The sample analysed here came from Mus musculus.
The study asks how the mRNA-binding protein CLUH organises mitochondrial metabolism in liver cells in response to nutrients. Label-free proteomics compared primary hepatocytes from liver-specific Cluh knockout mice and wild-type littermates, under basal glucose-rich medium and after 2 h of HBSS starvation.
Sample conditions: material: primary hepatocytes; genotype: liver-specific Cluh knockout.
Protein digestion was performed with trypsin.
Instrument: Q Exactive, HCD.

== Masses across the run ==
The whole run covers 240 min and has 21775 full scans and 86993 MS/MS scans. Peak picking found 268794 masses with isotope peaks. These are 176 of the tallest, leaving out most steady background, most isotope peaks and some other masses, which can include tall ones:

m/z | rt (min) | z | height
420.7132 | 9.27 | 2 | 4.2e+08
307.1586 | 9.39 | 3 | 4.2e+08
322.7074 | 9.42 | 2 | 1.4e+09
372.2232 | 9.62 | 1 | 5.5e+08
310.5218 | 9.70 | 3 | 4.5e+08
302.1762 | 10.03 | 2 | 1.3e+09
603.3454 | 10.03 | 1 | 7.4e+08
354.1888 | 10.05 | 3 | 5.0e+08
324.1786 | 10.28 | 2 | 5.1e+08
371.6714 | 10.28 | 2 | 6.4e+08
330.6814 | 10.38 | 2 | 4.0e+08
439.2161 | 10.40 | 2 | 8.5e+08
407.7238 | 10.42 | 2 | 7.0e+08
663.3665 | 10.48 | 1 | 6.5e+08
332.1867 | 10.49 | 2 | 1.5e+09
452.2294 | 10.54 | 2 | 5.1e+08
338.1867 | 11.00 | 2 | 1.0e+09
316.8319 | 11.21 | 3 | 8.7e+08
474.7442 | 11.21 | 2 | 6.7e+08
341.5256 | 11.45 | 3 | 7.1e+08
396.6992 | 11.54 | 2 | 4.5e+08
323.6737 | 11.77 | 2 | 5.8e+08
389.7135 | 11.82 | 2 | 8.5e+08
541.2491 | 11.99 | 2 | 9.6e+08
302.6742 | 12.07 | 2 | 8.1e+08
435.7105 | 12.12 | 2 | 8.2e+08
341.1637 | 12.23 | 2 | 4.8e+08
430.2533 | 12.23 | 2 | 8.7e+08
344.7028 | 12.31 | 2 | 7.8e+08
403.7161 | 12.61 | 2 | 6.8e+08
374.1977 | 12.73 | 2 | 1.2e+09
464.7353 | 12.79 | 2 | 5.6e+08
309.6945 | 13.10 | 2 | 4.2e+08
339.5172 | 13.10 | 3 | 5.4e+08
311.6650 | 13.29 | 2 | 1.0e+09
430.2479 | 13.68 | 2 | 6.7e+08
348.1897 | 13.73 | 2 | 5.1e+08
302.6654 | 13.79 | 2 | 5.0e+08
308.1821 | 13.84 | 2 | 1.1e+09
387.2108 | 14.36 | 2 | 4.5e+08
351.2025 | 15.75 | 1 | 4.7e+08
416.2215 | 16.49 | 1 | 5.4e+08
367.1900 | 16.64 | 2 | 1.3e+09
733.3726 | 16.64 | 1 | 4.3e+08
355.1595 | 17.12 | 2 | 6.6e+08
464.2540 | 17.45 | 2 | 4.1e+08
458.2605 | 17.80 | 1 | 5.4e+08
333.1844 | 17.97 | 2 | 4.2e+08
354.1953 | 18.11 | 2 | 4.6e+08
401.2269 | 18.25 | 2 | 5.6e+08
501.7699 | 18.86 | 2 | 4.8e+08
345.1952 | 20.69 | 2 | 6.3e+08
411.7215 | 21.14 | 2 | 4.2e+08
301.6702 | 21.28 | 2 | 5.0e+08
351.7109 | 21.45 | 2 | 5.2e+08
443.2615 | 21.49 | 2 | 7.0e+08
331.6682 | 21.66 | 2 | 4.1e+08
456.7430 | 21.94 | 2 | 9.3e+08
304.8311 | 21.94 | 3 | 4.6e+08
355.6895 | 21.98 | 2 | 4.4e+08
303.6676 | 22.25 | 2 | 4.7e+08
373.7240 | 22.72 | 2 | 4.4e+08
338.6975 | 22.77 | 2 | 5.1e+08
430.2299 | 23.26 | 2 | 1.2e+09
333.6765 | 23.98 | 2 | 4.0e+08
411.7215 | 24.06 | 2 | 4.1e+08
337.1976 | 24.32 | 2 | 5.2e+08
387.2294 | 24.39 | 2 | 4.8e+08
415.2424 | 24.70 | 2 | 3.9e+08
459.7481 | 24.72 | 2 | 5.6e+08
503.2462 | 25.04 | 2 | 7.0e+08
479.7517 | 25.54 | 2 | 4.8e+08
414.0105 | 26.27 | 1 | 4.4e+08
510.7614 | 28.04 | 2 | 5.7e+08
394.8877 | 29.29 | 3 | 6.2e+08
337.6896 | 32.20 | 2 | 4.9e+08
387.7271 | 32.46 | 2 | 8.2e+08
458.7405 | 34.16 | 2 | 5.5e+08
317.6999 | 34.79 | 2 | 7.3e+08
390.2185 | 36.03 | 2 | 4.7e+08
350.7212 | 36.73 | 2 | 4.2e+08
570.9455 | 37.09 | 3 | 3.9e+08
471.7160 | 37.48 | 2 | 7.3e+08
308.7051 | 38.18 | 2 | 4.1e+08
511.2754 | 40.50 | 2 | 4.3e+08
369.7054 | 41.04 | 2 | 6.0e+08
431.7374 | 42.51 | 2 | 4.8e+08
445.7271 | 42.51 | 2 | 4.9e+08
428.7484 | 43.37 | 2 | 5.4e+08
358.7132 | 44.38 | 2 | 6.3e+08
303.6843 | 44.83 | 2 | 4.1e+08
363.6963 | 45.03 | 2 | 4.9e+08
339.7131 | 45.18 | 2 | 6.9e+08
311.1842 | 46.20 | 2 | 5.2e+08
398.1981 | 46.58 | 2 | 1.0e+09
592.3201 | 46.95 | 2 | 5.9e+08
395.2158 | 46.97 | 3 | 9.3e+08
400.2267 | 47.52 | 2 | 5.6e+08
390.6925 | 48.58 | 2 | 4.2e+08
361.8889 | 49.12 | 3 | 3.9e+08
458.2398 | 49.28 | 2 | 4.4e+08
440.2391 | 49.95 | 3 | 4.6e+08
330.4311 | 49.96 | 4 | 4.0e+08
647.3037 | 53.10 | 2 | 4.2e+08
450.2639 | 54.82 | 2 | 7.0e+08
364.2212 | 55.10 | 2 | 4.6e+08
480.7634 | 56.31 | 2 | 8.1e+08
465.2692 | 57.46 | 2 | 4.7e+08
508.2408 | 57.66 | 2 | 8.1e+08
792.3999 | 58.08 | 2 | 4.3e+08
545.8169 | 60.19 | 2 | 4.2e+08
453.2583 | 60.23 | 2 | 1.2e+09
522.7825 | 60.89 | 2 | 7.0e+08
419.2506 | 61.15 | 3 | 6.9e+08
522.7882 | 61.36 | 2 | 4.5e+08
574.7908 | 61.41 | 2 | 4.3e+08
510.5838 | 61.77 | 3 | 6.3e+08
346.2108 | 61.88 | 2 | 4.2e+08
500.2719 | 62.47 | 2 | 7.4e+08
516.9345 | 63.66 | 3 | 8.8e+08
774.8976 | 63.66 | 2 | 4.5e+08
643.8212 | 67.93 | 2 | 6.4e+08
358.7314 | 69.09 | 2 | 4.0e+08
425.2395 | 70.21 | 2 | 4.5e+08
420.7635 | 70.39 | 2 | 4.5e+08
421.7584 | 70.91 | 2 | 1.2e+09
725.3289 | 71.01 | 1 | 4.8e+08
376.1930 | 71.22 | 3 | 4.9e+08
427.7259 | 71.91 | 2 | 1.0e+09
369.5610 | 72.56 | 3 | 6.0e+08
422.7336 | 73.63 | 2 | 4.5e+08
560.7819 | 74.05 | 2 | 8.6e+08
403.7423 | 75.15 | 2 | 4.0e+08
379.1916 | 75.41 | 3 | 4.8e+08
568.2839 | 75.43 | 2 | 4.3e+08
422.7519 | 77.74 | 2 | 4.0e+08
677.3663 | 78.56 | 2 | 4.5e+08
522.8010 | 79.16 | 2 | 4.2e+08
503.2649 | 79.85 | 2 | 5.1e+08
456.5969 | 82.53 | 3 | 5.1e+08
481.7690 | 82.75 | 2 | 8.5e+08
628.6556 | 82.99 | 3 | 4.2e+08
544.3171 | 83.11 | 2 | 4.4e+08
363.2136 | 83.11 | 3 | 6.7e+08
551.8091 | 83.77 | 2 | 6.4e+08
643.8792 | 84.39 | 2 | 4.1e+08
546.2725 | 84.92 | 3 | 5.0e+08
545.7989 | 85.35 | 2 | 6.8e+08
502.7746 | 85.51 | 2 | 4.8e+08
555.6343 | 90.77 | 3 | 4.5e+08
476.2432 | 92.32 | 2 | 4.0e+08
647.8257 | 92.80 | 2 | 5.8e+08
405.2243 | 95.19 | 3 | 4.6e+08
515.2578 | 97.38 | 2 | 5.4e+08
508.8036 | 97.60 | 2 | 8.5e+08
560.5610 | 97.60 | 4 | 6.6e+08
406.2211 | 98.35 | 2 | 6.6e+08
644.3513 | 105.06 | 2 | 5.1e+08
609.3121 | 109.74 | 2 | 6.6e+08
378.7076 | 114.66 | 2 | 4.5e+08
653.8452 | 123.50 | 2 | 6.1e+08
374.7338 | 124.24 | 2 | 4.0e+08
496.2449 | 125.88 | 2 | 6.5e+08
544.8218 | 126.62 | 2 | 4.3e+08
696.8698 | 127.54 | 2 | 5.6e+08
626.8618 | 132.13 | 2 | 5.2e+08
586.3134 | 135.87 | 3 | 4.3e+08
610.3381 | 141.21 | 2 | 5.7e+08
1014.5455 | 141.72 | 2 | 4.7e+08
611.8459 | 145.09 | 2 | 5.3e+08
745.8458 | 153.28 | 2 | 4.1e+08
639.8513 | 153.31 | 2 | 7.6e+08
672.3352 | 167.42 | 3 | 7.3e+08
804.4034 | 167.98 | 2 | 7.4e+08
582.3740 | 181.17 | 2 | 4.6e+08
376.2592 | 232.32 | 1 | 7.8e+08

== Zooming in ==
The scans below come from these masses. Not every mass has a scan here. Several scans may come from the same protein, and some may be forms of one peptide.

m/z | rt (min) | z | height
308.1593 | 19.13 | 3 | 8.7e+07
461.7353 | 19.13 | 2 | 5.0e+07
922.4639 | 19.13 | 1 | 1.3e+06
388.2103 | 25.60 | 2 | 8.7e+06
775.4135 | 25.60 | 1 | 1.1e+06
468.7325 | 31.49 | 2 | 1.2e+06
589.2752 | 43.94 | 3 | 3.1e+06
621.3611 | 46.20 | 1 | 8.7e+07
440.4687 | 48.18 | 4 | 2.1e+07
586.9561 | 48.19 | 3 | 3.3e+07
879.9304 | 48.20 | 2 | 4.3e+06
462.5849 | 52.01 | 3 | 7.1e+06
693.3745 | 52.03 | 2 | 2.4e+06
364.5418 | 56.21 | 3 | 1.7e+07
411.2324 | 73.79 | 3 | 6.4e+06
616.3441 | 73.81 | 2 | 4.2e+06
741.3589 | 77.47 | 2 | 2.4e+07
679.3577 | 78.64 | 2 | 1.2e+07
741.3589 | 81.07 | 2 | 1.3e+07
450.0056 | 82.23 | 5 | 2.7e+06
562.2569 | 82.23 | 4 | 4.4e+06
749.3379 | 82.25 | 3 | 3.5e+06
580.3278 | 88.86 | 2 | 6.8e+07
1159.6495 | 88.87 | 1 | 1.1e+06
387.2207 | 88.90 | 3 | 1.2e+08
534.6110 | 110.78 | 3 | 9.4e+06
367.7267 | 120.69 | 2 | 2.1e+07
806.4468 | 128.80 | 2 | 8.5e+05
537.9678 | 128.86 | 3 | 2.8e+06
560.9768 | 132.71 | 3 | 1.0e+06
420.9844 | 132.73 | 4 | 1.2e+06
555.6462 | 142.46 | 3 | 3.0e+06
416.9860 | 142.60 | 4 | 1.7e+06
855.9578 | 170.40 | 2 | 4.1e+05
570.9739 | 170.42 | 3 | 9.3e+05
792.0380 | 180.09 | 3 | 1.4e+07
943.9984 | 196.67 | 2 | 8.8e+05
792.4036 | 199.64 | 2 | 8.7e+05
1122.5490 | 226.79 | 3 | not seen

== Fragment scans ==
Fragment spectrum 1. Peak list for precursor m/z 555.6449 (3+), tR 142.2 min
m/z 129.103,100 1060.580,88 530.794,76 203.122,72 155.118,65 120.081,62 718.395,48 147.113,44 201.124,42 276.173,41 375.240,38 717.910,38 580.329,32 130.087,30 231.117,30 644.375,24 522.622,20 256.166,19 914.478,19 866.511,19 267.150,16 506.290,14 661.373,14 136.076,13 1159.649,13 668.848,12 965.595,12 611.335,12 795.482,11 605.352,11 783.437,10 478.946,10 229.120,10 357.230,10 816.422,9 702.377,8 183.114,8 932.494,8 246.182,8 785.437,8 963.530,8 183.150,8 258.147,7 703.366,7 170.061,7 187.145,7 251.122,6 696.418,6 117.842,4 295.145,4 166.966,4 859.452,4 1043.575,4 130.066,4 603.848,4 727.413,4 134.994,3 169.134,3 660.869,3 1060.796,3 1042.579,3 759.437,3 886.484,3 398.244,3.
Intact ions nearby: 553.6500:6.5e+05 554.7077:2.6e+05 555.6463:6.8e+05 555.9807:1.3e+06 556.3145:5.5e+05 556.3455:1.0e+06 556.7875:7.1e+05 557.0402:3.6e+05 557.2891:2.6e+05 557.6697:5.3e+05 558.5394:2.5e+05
Assigned peaks:
mz,ion
147.11,y1 +K
963.53,y8
1060.58,y9 +P
530.79,y9^2
1159.65,y10 +V
580.33,y10^2
644.38,y11^2 +K
717.91,y12^2 +F
478.95,y12^3
783.44,y13^2 +M
522.62,y13^3
231.12,b2 +VM
605.35,b5 +FKV
129.10,y1-18
130.09,y1-17
258.15,y2-18
130.07,y2-17^2
1042.58,y9-18
203.12,a2
276.17,internal FK
375.24,internal FKV
120.08,imm(F)
1043.58,y9-18 13C
Best candidate: VMFKVPGFDRVLEK (99%)

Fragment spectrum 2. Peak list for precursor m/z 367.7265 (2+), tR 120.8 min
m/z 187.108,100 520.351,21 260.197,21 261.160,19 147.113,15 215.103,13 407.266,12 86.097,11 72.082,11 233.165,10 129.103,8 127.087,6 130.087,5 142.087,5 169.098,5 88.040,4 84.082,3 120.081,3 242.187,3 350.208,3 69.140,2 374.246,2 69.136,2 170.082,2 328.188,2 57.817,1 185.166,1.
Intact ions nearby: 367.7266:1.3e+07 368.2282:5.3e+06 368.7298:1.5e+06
Assigned peaks: none made
Best candidate: unassigned

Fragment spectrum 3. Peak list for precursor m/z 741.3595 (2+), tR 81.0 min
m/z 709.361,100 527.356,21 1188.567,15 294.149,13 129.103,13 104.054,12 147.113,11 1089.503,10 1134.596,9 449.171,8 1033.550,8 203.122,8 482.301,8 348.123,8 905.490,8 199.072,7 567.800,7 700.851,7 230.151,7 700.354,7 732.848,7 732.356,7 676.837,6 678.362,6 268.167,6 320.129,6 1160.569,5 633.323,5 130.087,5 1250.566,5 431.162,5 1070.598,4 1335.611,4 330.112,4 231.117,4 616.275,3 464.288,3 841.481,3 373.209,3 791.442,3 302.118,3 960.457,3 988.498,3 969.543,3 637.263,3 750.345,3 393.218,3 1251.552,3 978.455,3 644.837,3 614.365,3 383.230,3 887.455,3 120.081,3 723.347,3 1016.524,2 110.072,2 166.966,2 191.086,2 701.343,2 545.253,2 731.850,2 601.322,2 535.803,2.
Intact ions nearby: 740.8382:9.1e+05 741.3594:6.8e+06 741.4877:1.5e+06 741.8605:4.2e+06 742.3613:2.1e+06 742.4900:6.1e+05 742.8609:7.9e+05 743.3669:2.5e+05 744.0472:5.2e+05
Assigned peaks:
mz,ion
147.11,y1 +K
294.15,y2 +M(ox)
393.22,y3 +V
678.36,y5 +RE
791.44,y6 +L
905.49,y7 +N
1033.55,y8 +Q
1134.60,y9 +T
567.80,y9^2
633.32,y10^2 +M
676.84,y11^2 +S
348.12,b3 +(ac)-SSM
449.17,b4 +T
960.46,b8
1089.50,b9 +E
545.25,b9^2
1188.57,b10 +V
1335.61,b11 +M(ox)
129.10,y1-18
130.09,y1-17
230.15,y2-64
614.37,y5-64
969.54,y8-64
1016.52,y8-17
1070.60,y9-64
535.80,y9-64^2
601.32,y10-64^2
644.84,y11-64^2
199.07,b2-18
330.11,b3-18
431.16,b4-18
320.13,a3
1160.57,a10
709.36,precursor-64^2
732.36,precursor-18^2
732.85,precursor-17^2
104.05,imm(M)
Best candidate: (ac)-SSMTQNLREVM(ox)K (99%)

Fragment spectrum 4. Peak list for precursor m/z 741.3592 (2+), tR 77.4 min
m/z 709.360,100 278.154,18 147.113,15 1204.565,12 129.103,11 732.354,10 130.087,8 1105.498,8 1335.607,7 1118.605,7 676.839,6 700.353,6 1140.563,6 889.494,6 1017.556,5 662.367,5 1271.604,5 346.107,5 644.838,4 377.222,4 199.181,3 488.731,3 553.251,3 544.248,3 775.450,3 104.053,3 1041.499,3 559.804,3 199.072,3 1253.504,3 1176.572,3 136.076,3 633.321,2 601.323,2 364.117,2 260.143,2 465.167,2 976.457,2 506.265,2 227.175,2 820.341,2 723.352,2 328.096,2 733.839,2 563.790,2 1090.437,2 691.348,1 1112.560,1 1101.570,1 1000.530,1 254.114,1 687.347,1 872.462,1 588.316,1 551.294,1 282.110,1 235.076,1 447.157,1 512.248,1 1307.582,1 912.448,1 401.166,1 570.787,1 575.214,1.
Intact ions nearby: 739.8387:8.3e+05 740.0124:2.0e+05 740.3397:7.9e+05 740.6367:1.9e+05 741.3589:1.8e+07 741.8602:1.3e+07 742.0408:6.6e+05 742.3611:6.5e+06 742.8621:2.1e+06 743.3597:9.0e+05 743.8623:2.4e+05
Same precursor as scan 3, but 4 min earlier. A modification may sit on another residue here, which would move the fragments between the two sites. Recurring here: that scan's b11, y1, y10^2 and y11^2.
Assigned peaks:
mz,ion
147.11,y1 +K
278.15,y2 +M
377.22,y3 +V
506.27,y4 +E
662.37,y5 +R
775.45,y6 +L
889.49,y7 +N
1017.56,y8 +Q
1118.61,y9 +T
559.80,y9^2
633.32,y10^2 +M(ox)
676.84,y11^2 +S
364.12,b3 +(ac)-SSM(ox)
465.17,b4 +T
976.46,b8
488.73,b8^2
1105.50,b9 +E
553.25,b9^2
1204.57,b10 +V
1335.61,b11 +M
129.10,y1-18
130.09,y1-17
260.14,y2-18
872.46,y7-17
1000.53,y8-17
1101.57,y9-17
551.29,y9-17^2
601.32,y10-64^2
644.84,y11-64^2
199.07,b2-18
346.11,b3-18
401.17,b4-64
447.16,b4-18
575.21,b5-18
1041.50,b9-64
544.25,b9-18^2
1140.56,b10-64
1271.60,b11-64
1176.57,a10
709.36,precursor-64^2
732.35,precursor-18^2
235.08,internal SM(ox)
104.05,imm(M)
Best candidate: (ac)-SSM(ox)TQNLREVMK (99%)

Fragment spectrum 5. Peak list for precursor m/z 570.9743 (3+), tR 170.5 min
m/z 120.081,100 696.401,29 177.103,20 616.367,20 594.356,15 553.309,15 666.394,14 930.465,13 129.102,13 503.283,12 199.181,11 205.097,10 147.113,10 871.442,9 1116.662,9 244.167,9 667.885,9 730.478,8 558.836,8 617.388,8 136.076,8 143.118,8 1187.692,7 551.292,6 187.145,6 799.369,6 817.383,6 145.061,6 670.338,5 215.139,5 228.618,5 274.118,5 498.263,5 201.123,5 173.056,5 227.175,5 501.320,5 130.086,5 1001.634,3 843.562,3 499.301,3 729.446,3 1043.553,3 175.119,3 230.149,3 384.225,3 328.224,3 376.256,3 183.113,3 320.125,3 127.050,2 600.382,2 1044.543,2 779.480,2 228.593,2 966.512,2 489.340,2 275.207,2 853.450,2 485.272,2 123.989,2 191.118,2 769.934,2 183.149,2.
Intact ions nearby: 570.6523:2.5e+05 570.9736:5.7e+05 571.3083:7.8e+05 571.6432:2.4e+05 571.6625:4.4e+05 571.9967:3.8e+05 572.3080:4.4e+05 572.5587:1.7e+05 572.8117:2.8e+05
Assigned peaks:
mz,ion
147.11,y1 +K
275.21,y2 +K
376.26,y3 +T
489.34,y4 +L
617.39,y5 +Q
730.48,y6 +L
843.56,y7 +L
1001.63,y9 +GT
501.32,y9^2
1116.66,y10 +D
558.84,y10^2
1187.69,y11 +A
594.36,y11^2
667.89,y12^2 +F
696.40,y13^2 +G
769.93,y14^2 +F
173.06,b2 +DG
320.13,b3 +F
129.10,y1-18
130.09,y1-17
600.38,y5-17
145.06,a2
177.10,internal GF-28
187.15,internal TL-28
205.10,internal GF
215.14,internal TL
230.15,internal TK
120.08,imm(F)
Best candidate: DGFGFADGTLLQLTKK (99%)
Likely interfering peptide: IITLEEGDLILTGTPK (3+), giving b2 227.18, y2 244.17, b3 328.22, y5 503.28, y6 616.37, y7 729.45, b8 871.44

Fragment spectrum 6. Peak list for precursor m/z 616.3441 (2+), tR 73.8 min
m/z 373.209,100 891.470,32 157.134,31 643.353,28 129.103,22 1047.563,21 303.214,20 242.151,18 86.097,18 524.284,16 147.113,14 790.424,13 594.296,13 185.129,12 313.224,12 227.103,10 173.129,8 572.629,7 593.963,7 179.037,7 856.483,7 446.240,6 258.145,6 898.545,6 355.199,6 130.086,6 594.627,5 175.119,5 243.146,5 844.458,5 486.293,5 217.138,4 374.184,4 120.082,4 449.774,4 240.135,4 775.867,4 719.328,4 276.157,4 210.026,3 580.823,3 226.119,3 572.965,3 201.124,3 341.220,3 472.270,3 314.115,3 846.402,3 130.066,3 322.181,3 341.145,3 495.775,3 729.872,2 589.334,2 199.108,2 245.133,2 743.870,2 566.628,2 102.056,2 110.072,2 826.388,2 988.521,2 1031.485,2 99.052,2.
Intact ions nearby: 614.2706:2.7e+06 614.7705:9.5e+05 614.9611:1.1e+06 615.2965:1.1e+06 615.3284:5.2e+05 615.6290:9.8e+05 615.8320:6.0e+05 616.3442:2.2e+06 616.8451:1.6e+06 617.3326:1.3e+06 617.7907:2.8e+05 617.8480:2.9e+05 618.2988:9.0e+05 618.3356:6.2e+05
Assigned peaks:
mz,ion
175.12,y1 +R
303.21,y2 +K
643.35,y5 +PQD
322.18,y5^2
790.42,y6 +F
891.47,y7 +T
446.24,y7^2
495.78,y8^2 +V
1047.56,y9 +G
524.28,y9^2
580.82,y10^2 +I
185.13,b2 +AI
242.15,b3 +G
341.22,b4 +V
589.33,b6 +TF
157.13,a2
313.22,a4
173.13,internal VT-28
201.12,internal VT
226.12,internal PQ
240.14,internal GVT-18
258.15,internal GVT
341.15,internal PQD
86.10,imm(L/I)
120.08,imm(F)
Best candidate: AIGVTFPQDKR (99%)

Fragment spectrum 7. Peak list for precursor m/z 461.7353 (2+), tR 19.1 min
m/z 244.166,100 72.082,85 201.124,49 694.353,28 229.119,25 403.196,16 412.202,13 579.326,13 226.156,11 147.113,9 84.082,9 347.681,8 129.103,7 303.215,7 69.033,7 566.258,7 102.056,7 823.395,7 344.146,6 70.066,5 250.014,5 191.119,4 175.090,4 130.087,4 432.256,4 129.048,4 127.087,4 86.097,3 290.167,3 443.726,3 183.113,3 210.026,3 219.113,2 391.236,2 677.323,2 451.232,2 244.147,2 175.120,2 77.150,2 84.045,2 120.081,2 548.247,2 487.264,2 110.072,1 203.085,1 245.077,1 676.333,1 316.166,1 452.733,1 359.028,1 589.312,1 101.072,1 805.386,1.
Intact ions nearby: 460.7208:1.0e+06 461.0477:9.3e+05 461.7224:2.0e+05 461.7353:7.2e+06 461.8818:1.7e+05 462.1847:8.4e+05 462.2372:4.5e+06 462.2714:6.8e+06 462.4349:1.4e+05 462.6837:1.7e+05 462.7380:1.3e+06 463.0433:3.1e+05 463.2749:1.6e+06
Assigned peaks:
mz,ion
147.11,y1 +K
303.22,y2 +R
432.26,y3 +E
579.33,y4 +F
290.17,y4^2
694.35,y5 +D
347.68,y5^2
823.40,y6 +E
412.20,y6^2
229.12,b2 +VE
344.15,b3 +D
129.10,y1-18
130.09,y1-17
677.32,y5-17
805.39,y6-18
403.20,y6-18^2
201.12,a2
452.73,precursor-18^2
245.08,internal ED
548.25,internal DFER
72.08,imm(V)
84.05,imm(E-18)
84.08,imm(K-17)
102.06,imm(E)
120.08,imm(F)
Best candidate: VEDFERK (99%)

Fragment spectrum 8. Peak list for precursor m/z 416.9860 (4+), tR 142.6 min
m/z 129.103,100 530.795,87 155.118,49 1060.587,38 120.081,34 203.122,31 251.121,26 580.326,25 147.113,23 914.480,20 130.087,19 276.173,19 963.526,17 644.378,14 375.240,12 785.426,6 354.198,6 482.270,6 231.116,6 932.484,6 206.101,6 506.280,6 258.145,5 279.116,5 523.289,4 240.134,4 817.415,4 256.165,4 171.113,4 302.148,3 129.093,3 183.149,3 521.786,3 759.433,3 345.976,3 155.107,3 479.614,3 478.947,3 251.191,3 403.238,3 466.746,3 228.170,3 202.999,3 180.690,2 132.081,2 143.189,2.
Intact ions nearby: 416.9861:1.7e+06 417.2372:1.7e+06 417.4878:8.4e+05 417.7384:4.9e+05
The same neutral mass as scan 1, at another charge and at about the same time. Shared peaks include that scan's b2, y1, y8, y9, y9^2, y10^2, y11^2 and y12^3.
Assigned peaks:
mz,ion
147.11,y1 +K
963.53,y8
482.27,y8^2
1060.59,y9 +P
530.80,y9^2
354.20,y9^3
580.33,y10^2 +V
644.38,y11^2 +K
478.95,y12^3 +F
231.12,b2 +VM
506.28,b4 +FK
759.43,b7 +VPG
129.10,y1-18
130.09,y1-17
258.15,y2-18
521.79,y9-18^2
203.12,a2
228.17,internal KV
251.12,internal MF-28
276.17,internal FK
279.12,internal MF
302.15,internal PGF
375.24,internal FKV
120.08,imm(F)
Best candidate: VMFKVPGFDRVLEK (99%)

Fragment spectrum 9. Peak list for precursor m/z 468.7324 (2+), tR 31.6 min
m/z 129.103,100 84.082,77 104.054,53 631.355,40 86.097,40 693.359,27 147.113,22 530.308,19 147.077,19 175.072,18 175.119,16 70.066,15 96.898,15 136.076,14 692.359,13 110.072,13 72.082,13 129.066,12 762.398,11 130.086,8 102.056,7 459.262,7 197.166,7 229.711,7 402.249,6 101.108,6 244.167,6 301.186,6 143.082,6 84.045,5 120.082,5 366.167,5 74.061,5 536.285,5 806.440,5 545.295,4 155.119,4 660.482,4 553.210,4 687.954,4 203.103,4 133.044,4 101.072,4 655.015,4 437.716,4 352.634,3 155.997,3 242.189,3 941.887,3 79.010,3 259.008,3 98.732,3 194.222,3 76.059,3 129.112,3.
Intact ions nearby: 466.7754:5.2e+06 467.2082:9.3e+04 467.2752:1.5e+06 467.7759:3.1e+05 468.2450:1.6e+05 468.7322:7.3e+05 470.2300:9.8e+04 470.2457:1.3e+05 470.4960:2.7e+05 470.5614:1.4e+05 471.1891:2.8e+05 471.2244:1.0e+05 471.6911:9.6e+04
Assigned peaks:
mz,ion
175.12,y1 +R
402.25,y3 +NL
530.31,y4 +Q
631.36,y5 +T
762.40,y6 +M
175.07,b2 +SS
147.08,a2
74.06,imm(T)
84.05,imm(Q-17)
86.10,imm(L/I)
101.07,imm(Q)
104.05,imm(M)
Best candidate: SSMTQNLR (99%)

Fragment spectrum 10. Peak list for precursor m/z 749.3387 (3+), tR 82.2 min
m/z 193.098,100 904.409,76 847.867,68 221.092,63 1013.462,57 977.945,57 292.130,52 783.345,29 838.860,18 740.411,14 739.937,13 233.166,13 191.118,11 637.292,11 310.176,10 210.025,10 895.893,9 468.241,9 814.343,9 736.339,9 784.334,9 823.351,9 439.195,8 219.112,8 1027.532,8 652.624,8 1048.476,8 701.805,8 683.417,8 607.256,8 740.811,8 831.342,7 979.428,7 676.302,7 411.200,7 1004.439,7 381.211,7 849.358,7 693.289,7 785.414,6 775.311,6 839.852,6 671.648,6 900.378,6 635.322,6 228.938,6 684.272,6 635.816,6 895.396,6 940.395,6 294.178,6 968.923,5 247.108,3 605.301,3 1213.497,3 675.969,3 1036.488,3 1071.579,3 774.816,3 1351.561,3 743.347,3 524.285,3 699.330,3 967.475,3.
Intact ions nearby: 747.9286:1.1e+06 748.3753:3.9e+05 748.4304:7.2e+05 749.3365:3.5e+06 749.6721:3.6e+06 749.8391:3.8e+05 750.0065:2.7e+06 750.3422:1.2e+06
Assigned peaks:
mz,ion
310.18,y2 +YK
381.21,y3 +A
468.24,y4 +S
605.30,y5 +H
736.34,y6 +M
637.29,y10^2
701.81,y11^2 +E
783.35,y12^2 +Y
847.87,y13^2 +E
904.41,y14^2 +I
977.95,y15^2 +F
1013.46,y16^2 +A
221.09,b2 +GY
292.13,b3 +A
439.20,b4 +F
968.92,b16^2
838.86,y13-18^2
895.40,y14-18^2
895.89,y14-17^2
193.10,a2
191.12,internal AF-28
219.11,internal AF
Best candidate: GYAFIEYEHERDMHSAYK (99%)

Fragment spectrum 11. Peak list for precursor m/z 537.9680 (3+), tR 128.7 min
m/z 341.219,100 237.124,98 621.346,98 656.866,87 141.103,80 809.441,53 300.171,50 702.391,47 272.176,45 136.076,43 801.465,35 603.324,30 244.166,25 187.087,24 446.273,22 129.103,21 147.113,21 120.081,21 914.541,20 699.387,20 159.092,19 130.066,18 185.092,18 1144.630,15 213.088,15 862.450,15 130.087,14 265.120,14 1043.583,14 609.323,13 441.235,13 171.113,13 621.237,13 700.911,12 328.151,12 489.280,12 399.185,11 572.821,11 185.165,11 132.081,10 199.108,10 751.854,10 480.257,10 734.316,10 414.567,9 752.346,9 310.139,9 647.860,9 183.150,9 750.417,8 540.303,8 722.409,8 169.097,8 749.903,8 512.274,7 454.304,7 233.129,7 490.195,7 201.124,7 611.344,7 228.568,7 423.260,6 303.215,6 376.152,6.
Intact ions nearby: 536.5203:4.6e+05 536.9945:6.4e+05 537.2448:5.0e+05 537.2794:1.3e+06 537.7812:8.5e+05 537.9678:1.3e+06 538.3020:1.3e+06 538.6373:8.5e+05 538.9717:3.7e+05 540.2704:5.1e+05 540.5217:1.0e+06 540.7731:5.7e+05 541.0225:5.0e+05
Assigned peaks:
mz,ion
147.11,y1 +K
303.22,y2 +R
489.28,y4 +GE
603.32,y5 +N
702.39,y6 +V
801.47,y7 +V
914.54,y8 +L
1043.58,y9 +E
1144.63,y10 +T
572.82,y10^2
621.35,y11^2 +P
414.57,y11^3
656.87,y12^2 +A
749.90,y13^2 +W
300.17,b2 +LW
129.10,y1-18
130.09,y1-17
647.86,y12-18^2
272.18,a2
310.14,internal PTE-18
328.15,internal PTE
399.19,internal APTE
441.24,internal PTEL
540.30,internal PTELV
159.09,imm(W)
Best candidate: LWAPTELVVNGERK (99%)

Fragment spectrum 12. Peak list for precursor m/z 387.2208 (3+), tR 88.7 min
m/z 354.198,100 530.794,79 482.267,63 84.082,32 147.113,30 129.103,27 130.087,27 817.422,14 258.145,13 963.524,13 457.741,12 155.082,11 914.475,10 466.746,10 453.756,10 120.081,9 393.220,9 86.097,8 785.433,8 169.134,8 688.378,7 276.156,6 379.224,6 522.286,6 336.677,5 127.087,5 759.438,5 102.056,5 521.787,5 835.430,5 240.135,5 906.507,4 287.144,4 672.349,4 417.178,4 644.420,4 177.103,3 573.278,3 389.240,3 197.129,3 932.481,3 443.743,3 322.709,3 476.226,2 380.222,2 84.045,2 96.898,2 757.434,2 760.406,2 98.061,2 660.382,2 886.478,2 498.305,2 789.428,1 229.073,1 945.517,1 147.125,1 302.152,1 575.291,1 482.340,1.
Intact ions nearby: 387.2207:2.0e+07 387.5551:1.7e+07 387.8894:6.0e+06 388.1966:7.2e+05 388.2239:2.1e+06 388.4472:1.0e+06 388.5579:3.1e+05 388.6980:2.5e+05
Compared with scan 1, this peptide measures about 505.27 Da lighter. The peaks in common include scan 1's y1, y8 and y9^2. Shifted by that mass, divided by the ion's charge: that scan's y13^3 to 354.20 (y9^3 here).
Assigned peaks:
mz,ion
147.11,y1 +K
276.16,y2 +E
389.24,y3 +L
322.71,y5^2 +RV
759.44,y6 +D
380.22,y6^2
906.51,y7 +F
453.76,y7^2
963.52,y8 +G
482.27,y8^2
530.79,y9^2 +P
354.20,y9^3
197.13,b2 +VP
672.35,b6
336.68,b6^2
129.10,y1-18
130.09,y1-17
258.15,y2-18
945.52,y8-18
521.79,y9-18^2
522.29,y9-17^2
169.13,a2
127.09,internal PG-28
155.08,internal PG
302.15,internal PGF
417.18,internal PGFD
476.23,internal GFDR
498.31,internal RVLE
573.28,internal PGFDR
84.05,imm(E-18)
84.08,imm(K-17)
86.10,imm(L/I)
102.06,imm(E)
120.08,imm(F)
Best candidate: VPGFDRVLEK (99%)

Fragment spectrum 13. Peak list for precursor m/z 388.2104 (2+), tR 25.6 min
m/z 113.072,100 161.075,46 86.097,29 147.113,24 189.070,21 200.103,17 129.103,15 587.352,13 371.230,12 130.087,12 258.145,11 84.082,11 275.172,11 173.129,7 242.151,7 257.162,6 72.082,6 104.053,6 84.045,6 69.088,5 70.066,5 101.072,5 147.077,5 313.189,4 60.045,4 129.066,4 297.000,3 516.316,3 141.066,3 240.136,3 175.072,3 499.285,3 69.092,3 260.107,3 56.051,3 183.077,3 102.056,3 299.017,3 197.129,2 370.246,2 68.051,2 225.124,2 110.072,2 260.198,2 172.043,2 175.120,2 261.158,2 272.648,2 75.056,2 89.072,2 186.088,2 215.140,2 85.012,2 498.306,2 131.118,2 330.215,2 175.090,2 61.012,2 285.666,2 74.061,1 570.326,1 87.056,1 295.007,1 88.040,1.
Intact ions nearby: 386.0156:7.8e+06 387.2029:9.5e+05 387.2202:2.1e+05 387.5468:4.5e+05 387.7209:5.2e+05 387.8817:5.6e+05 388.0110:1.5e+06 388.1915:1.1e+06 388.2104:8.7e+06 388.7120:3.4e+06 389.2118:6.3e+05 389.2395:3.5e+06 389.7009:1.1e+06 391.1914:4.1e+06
Assigned peaks:
mz,ion
147.11,y1 +K
275.17,y2 +Q
516.32,y4 +QI
587.35,y5 +A
189.07,b2 +GM
260.11,b3 +A
129.10,y1-18
130.09,y1-17
257.16,y2-18
258.15,y2-17
370.25,y3-18
371.23,y3-17
498.31,y4-18
499.29,y4-17
570.33,y5-17
285.67,y5-17^2
161.08,a2
200.10,internal AQ
242.15,internal QI
313.19,internal AQI
84.05,imm(Q-17)
84.08,imm(K-17)
86.10,imm(L/I)
101.07,imm(Q)
104.05,imm(M)
Best candidate: GMAQIQK (85%)

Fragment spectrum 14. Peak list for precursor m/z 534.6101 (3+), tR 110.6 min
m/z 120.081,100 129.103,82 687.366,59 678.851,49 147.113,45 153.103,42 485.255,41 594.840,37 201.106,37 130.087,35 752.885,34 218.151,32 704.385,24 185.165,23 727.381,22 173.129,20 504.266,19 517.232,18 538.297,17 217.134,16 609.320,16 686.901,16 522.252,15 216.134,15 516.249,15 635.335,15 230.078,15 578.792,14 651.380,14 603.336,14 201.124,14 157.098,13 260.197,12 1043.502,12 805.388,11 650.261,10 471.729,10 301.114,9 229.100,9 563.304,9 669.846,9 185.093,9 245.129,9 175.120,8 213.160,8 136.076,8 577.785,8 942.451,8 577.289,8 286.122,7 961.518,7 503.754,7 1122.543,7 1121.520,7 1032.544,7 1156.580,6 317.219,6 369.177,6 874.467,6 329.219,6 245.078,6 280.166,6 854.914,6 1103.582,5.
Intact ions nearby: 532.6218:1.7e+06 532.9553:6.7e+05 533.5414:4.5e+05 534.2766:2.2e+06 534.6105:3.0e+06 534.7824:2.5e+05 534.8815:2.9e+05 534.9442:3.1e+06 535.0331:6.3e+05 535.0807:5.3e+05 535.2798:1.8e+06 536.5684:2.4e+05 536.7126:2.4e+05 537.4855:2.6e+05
Assigned peaks:
mz,ion
147.11,y1 +K
218.15,y2 +A
317.22,y3 +V
805.39,y7
942.45,y8 +H
471.73,y8^2
1043.50,y9 +T
522.25,y9^2
1156.58,y10 +L
578.79,y10^2
635.34,y11^2 +L
678.85,y12^2 +S
727.38,y13^2 +P
485.26,y13^3
245.13,b2 +FP
577.29,b10^2
129.10,y1-18
130.09,y1-17
201.12,y2-17
669.85,y12-18^2
217.13,a2
120.08,imm(F)
Best candidate: FPSLLTHNENMVAK selected as M+1 (90%)

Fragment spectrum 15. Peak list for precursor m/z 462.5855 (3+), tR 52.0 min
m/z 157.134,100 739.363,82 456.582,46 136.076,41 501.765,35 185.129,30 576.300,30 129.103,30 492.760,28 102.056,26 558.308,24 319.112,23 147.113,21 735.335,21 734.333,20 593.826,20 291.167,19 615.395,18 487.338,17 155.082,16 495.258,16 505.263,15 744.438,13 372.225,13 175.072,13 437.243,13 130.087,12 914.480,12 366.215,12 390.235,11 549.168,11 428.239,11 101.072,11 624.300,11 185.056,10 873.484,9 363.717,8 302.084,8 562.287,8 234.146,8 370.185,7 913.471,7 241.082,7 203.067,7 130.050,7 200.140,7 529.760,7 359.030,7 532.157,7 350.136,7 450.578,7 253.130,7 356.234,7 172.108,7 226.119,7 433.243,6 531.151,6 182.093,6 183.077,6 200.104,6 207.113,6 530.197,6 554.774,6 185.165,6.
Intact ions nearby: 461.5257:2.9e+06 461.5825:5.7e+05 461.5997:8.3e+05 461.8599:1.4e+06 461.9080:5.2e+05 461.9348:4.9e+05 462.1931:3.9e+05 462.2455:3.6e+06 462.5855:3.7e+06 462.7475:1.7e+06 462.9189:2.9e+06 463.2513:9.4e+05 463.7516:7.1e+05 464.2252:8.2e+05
Assigned peaks:
mz,ion
147.11,y1 +K
487.34,y4 +ARL
615.40,y5 +Q
744.44,y6 +E
873.48,y7 +E
437.24,y7^2
501.77,y8^2 +E
558.31,y9^2 +L
593.83,y10^2 +A
200.10,b2 +QA
129.10,y1-18
130.09,y1-17
200.14,y3-17^2
363.72,y6-18^2
428.24,y7-18^2
492.76,y8-18^2
182.09,b2-18
183.08,b2-17
253.13,b3-18
366.22,b4-18
495.26,b5-18
624.30,b6-18
554.77,b10-18^2
101.07,a1
172.11,a2
456.58,precursor-18^3
102.06,imm(E)
Best candidate: QAALEEEQARLK (99%)

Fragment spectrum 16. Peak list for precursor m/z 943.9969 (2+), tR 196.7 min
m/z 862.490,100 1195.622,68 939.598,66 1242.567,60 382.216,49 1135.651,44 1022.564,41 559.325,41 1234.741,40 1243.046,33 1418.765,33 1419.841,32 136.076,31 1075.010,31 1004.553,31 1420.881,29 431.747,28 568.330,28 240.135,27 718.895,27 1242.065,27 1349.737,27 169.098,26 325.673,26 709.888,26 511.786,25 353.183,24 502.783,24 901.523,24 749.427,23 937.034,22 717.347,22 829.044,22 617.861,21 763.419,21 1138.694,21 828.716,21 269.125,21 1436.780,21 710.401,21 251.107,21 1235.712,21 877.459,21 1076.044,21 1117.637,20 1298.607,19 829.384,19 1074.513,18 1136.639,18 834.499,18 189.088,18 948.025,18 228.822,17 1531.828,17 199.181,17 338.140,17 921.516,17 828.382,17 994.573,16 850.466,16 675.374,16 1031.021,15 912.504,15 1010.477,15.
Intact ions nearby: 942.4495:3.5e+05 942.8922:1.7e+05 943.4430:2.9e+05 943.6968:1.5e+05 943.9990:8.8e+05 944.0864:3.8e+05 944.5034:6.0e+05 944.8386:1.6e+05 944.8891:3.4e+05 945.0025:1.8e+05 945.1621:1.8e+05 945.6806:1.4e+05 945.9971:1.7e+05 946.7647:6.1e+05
Assigned peaks:
mz,ion
251.11,y2 +TM
338.14,y3 +S
749.43,b8
850.47,b9 +T
921.52,b10 +A
1022.56,b11 +T
511.79,b11^2
1135.65,b12 +L
568.33,b12^2
617.86,b13^2 +V
1349.74,b14 +D
675.37,b14^2
1436.78,b15 +S
718.90,b15^2
1004.55,b11-18
502.78,b11-18^2
1117.64,b12-18
559.33,b12-18^2
1418.77,b15-18
709.89,b15-18^2
1531.83,b16-18
994.57,a11
Best candidate: LGTLHGGLTATLVDSISTM (99%)

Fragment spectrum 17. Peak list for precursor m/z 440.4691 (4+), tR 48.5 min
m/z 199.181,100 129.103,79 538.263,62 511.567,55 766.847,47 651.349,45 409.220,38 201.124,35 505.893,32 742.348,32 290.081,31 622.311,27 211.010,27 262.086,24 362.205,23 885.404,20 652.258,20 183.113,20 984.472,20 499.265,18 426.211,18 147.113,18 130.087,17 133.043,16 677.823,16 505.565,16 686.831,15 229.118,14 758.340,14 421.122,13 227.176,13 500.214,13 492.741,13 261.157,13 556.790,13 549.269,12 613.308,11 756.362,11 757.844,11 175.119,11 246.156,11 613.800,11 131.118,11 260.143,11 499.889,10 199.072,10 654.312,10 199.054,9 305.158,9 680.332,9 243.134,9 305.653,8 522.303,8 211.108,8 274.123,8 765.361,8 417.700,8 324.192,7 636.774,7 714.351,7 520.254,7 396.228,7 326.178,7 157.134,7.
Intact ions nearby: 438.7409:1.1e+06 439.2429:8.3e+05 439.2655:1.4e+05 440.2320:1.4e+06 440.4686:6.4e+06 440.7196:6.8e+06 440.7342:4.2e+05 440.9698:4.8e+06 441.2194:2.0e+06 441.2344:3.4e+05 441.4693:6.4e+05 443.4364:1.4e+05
Assigned peaks:
mz,ion
147.11,y1 +K
261.16,y2 +N
362.21,y3 +T
499.27,y4 +H
756.36,y6 +EQ
885.40,y7 +E
984.47,y8 +V
492.74,y8^2
556.79,y9^2 +K
622.31,y10^2 +M
686.83,y11^2 +E
766.85,y12^2 +C(cam)
511.57,y12^3
549.27,y13^3 +I
227.18,b2 +LI
129.10,y1-18
130.09,y1-17
305.16,y5-18^2
305.65,y5-17^2
613.31,y10-18^2
613.80,y10-17^2
677.82,y11-18^2
757.84,y12-18^2
758.34,y12-17^2
199.18,a2
201.12,internal VE-28
211.11,internal VE-18
229.12,internal VE
260.14,internal MK
262.09,internal C(cam)E-28
274.12,internal IC(cam)
290.08,internal C(cam)E
421.12,internal C(cam)EM
133.04,imm(C(cam))
Best candidate: LIC(cam)EMKVEEQHTNK (99%)

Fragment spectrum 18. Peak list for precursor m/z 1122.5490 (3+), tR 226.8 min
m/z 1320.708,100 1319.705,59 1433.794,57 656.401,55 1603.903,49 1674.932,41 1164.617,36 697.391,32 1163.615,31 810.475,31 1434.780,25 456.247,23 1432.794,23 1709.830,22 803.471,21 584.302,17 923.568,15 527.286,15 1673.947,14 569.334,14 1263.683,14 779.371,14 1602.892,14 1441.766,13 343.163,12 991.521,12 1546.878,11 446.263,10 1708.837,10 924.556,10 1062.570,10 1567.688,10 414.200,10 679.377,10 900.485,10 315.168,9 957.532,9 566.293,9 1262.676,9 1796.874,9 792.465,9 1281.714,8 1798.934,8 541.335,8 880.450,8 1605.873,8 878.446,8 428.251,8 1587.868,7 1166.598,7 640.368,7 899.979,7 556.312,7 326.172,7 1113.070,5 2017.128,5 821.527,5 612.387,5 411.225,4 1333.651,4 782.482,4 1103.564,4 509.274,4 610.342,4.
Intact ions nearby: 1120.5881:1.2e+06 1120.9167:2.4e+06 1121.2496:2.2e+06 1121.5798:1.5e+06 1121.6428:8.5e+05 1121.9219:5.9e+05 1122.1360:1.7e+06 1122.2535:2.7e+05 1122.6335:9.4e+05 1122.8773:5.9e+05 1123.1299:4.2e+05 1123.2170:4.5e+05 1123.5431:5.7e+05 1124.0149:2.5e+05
Assigned peaks:
mz,ion
821.53,y7
1281.71,y11
1441.77,y12 +C(cam)
1798.93,y15 +PFL
899.98,y15^2
1567.69,b15
1263.68,y11-18
900.49,y15^2 13C
Best candidate: AREVC(cam)DNLGSFSSGSPFLC(cam)MDLTYITALLK (60%)
Likely interfering peptide: LINGGIAGLIGVTC(cam)VFPIDLAK (2+), giving y4 446.26, y6 656.40, y7 803.47, y9 1062.57, y10 1163.62, y12 1319.71, y13 1432.79, y15 1602.89

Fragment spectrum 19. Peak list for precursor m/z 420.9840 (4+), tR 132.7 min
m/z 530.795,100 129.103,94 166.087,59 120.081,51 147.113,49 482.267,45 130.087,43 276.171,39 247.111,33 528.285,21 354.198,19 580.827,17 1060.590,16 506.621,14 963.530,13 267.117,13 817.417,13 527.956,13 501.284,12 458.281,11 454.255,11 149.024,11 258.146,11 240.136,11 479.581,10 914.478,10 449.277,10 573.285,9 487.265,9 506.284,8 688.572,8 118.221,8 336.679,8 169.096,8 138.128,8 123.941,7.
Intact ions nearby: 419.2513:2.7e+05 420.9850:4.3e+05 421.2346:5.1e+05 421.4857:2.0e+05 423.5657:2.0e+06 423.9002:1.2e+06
Against scan 8, this peptide measures about 15.99 Da heavier. Shared peaks include that scan's y1, y8, y8^2, y9, y9^2 and y9^3. Shifted by that mass: that scan's b2 to 247.11.
Assigned peaks:
mz,ion
147.11,y1 +K
963.53,y8
482.27,y8^2
1060.59,y9 +P
530.80,y9^2
354.20,y9^3
527.96,y13^3
247.11,b2 +VM(ox)
129.10,y1-18
130.09,y1-17
258.15,y2-18
458.28,b4-64
276.17,internal FK
120.08,imm(F)
Best candidate: VM(ox)FKVPGFDRVLEK (90%)

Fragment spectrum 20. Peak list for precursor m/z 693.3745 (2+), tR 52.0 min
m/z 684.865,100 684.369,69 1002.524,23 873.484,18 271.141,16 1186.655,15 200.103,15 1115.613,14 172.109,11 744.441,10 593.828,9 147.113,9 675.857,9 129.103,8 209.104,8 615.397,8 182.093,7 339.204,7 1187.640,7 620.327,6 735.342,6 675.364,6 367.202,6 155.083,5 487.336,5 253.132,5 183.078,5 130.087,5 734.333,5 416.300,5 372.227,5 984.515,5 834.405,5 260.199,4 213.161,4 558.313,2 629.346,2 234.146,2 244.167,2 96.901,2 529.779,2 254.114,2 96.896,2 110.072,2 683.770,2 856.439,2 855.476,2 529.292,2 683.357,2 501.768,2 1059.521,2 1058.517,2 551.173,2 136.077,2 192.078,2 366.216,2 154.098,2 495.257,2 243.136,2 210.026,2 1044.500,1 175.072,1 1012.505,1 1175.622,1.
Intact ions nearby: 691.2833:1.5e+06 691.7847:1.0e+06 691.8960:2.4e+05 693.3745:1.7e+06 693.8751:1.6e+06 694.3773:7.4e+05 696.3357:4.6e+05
The same neutral mass as scan 15, in a different charge state and at about the same time. Recurring here: scan 15's y1, y4, y5, y6, y7, y8^2, y9^2 and y10^2.
Assigned peaks:
mz,ion
147.11,y1 +K
260.20,y2 +L
416.30,y3 +R
487.34,y4 +A
615.40,y5 +Q
744.44,y6 +E
873.48,y7 +E
1002.52,y8 +E
501.77,y8^2
1115.61,y9 +L
558.31,y9^2
1186.66,y10 +A
593.83,y10^2
629.35,y11^2 +A
200.10,b2 +QA
271.14,b3 +A
620.33,b11^2
129.10,y1-18
130.09,y1-17
855.48,y7-18
984.52,y8-18
182.09,b2-18
183.08,b2-17
253.13,b3-18
254.11,b3-17
366.22,b4-18
367.20,b4-17
495.26,b5-18
172.11,a2
684.37,precursor-18^2
684.87,precursor-17^2
243.14,internal LE
Best candidate: QAALEEEQARLK (99%)

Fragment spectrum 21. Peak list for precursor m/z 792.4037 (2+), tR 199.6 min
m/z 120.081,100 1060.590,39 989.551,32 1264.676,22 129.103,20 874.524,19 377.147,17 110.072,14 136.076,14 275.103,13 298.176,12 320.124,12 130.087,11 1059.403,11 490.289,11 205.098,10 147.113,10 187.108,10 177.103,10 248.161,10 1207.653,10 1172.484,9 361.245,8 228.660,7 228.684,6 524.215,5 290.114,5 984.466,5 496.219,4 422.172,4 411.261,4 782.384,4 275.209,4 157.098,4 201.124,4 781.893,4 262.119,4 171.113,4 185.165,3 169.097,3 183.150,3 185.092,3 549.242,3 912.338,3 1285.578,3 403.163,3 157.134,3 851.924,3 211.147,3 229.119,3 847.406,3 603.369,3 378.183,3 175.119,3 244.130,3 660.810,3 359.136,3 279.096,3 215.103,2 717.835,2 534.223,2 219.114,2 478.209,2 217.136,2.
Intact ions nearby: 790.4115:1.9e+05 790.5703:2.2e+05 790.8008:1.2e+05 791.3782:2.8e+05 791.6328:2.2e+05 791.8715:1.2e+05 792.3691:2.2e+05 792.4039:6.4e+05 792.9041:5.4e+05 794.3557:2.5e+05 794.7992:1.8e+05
Relative to scan 5, this peptide measures about 127.11 Da lighter. Shared peaks include scan 5's b3 and y1. Shifted by that mass: scan 5's y5 to 490.29 (y4 here), y6 to 603.37 (y5 here), y9 to 874.52 (y8 here), y10 to 989.55 (y9 here), y11 to 1060.59 (y10 here).
Assigned peaks:
mz,ion
147.11,y1 +K
248.16,y2 +T
361.25,y3 +L
490.29,y4 +Q(deam)
603.37,y5 +L
874.52,y8 +GTL
989.55,y9 +D
1060.59,y10 +A
1207.65,y11 +F
1264.68,y12 +G
320.12,b3 +DGF
377.15,b4 +G
524.22,b5 +F
129.10,y1-18
130.09,y1-17
359.14,b4-18
496.22,a5
177.10,internal GF-28
205.10,internal GF
219.11,internal FA
262.12,internal GFG
120.08,imm(F)
Best candidate: DGFGFADGTLLQ(deam)LTK (99%)

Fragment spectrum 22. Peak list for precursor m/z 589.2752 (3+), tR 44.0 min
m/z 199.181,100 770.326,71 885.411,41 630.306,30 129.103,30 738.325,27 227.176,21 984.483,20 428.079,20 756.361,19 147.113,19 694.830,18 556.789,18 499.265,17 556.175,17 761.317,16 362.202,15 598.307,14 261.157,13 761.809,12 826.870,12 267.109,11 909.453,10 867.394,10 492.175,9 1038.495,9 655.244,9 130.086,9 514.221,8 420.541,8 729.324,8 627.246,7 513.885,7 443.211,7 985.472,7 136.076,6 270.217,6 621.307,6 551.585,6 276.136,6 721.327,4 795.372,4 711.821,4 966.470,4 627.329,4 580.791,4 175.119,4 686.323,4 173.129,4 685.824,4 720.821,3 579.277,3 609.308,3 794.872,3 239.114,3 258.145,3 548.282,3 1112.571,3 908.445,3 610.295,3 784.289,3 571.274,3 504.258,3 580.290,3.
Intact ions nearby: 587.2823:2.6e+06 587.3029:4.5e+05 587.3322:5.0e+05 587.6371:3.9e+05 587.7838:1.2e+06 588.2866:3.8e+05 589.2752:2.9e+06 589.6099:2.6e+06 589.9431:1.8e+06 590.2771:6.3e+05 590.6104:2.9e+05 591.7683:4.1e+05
Against scan 17, this peptide measures about 6.96 Da heavier. Recurring here: scan 17's y1, y2, y3, y4, y6, y7, y8 and y9^2. Shifted by that mass, divided by the ion's charge: that scan's y12^2 to 770.33, y12^3 to 513.89, y13^3 to 551.59.
Assigned peaks:
mz,ion
147.11,y1 +K
261.16,y2 +N
362.20,y3 +T
499.27,y4 +H
627.33,y5 +Q
756.36,y6 +E
885.41,y7 +E
443.21,y7^2
984.48,y8 +V
1112.57,y9 +K
556.79,y9^2
630.31,y10^2 +M(ox)
694.83,y11^2 +E
770.33,y12^2 +C(triox)
513.89,y12^3
826.87,y13^2 +I
551.59,y13^3
227.18,b2 +LI
129.10,y1-18
130.09,y1-17
609.31,y5-18
610.30,y5-17
867.39,y7-18
966.47,y8-18
548.28,y9-17^2
598.31,y10-64^2
621.31,y10-18^2
685.82,y11-18^2
686.32,y11-17^2
738.33,y12-64^2
761.32,y12-18^2
761.81,y12-17^2
794.87,y13-64^2
199.18,a2
239.11,internal HT
428.08,internal C(triox)EM(ox)
556.18,internal C(triox)EM(ox)K
514.22,y12^3 13C
795.37,y13-64^2 13C
Best candidate: LIC(triox)EM(ox)KVEEQHTNK (90%)

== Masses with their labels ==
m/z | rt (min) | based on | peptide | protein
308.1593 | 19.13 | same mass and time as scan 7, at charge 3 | VEDFERK | Entpd5
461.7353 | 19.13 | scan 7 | VEDFERK | Entpd5
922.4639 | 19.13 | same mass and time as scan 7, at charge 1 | VEDFERK | Entpd5
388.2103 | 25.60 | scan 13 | GMAQIQK | Dhdh
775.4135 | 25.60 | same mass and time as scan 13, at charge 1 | GMAQIQK | Dhdh
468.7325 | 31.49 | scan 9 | SSMTQNLR | Acot13
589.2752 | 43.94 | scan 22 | LIC(triox)EM(ox)KVEEQHTNK | Acot13
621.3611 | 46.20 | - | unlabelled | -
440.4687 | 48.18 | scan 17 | LIC(cam)EMKVEEQHTNK | Acot13
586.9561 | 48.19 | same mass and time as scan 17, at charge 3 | LIC(cam)EMKVEEQHTNK | Acot13
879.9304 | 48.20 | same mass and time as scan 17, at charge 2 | LIC(cam)EMKVEEQHTNK | Acot13
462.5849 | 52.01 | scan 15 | QAALEEEQARLK | Picalm (or a close relative)
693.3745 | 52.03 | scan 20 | QAALEEEQARLK | Picalm (or a close relative)
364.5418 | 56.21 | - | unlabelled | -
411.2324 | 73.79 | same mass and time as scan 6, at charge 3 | AIGVTFPQDKR | Dhdh
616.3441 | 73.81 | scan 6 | AIGVTFPQDKR | Dhdh
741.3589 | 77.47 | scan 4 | (ac)-SSM(ox)TQNLREVMK | Acot13
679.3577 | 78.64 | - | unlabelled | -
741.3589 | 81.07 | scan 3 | (ac)-SSMTQNLREVM(ox)K | Acot13
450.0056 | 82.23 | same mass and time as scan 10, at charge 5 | GYAFIEYEHERDMHSAYK | Snrnp70
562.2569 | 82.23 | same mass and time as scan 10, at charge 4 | GYAFIEYEHERDMHSAYK | Snrnp70
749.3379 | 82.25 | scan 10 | GYAFIEYEHERDMHSAYK | Snrnp70
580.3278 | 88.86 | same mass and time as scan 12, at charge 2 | VPGFDRVLEK | Acot13
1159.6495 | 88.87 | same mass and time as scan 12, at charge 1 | VPGFDRVLEK | Acot13
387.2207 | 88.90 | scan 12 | VPGFDRVLEK | Acot13
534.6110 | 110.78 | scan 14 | FPSLLTHNENMVAK selected as M+1 | Rpl10a
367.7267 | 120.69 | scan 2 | unlabelled | -
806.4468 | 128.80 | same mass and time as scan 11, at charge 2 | LWAPTELVVNGERK | Dhdh
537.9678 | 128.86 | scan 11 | LWAPTELVVNGERK | Dhdh
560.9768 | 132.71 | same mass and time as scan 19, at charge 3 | VM(ox)FKVPGFDRVLEK | Acot13
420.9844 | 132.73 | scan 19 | VM(ox)FKVPGFDRVLEK | Acot13
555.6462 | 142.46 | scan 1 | VMFKVPGFDRVLEK | Acot13
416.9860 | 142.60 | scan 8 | VMFKVPGFDRVLEK | Acot13
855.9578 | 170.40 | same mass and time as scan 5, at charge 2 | DGFGFADGTLLQLTKK | Entpd5
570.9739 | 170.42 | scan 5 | DGFGFADGTLLQLTKK | Entpd5
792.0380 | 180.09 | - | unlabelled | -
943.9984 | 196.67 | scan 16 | LGTLHGGLTATLVDSISTM | Acot13
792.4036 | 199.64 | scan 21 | DGFGFADGTLLQ(deam)LTK | Entpd5
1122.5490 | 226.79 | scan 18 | AREVC(cam)DNLGSFSSGSPFLC(cam)MDLTYITALLK (uncertain) | Entpd5, if the peptide is right

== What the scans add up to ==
- Scans 1, 3, 4, 8, 9, 12, 16, 17, 19 and 22: 6 peptides of Acyl-coenzyme A thioesterase 13 (Acot13, Q9CQR4). These scans cover residues 2-27 and 38-70 of its 140 residues.
- Scans 5, 7 and 21: 3 peptides of Ectonucleoside triphosphate diphosphohydrolase 5 (Entpd5, Q9WUZ9). These scans cover residues 351-357 and 388-403 of its 427 residues. Scan 18 may belong here too.
- Scans 6, 11 and 13: 3 peptides of Trans-1,2-dihydrobenzene-1,2-diol dehydrogenase (Dhdh, Q9DBB8). These scans cover residues 245-265 and 323-333 of its 333 residues.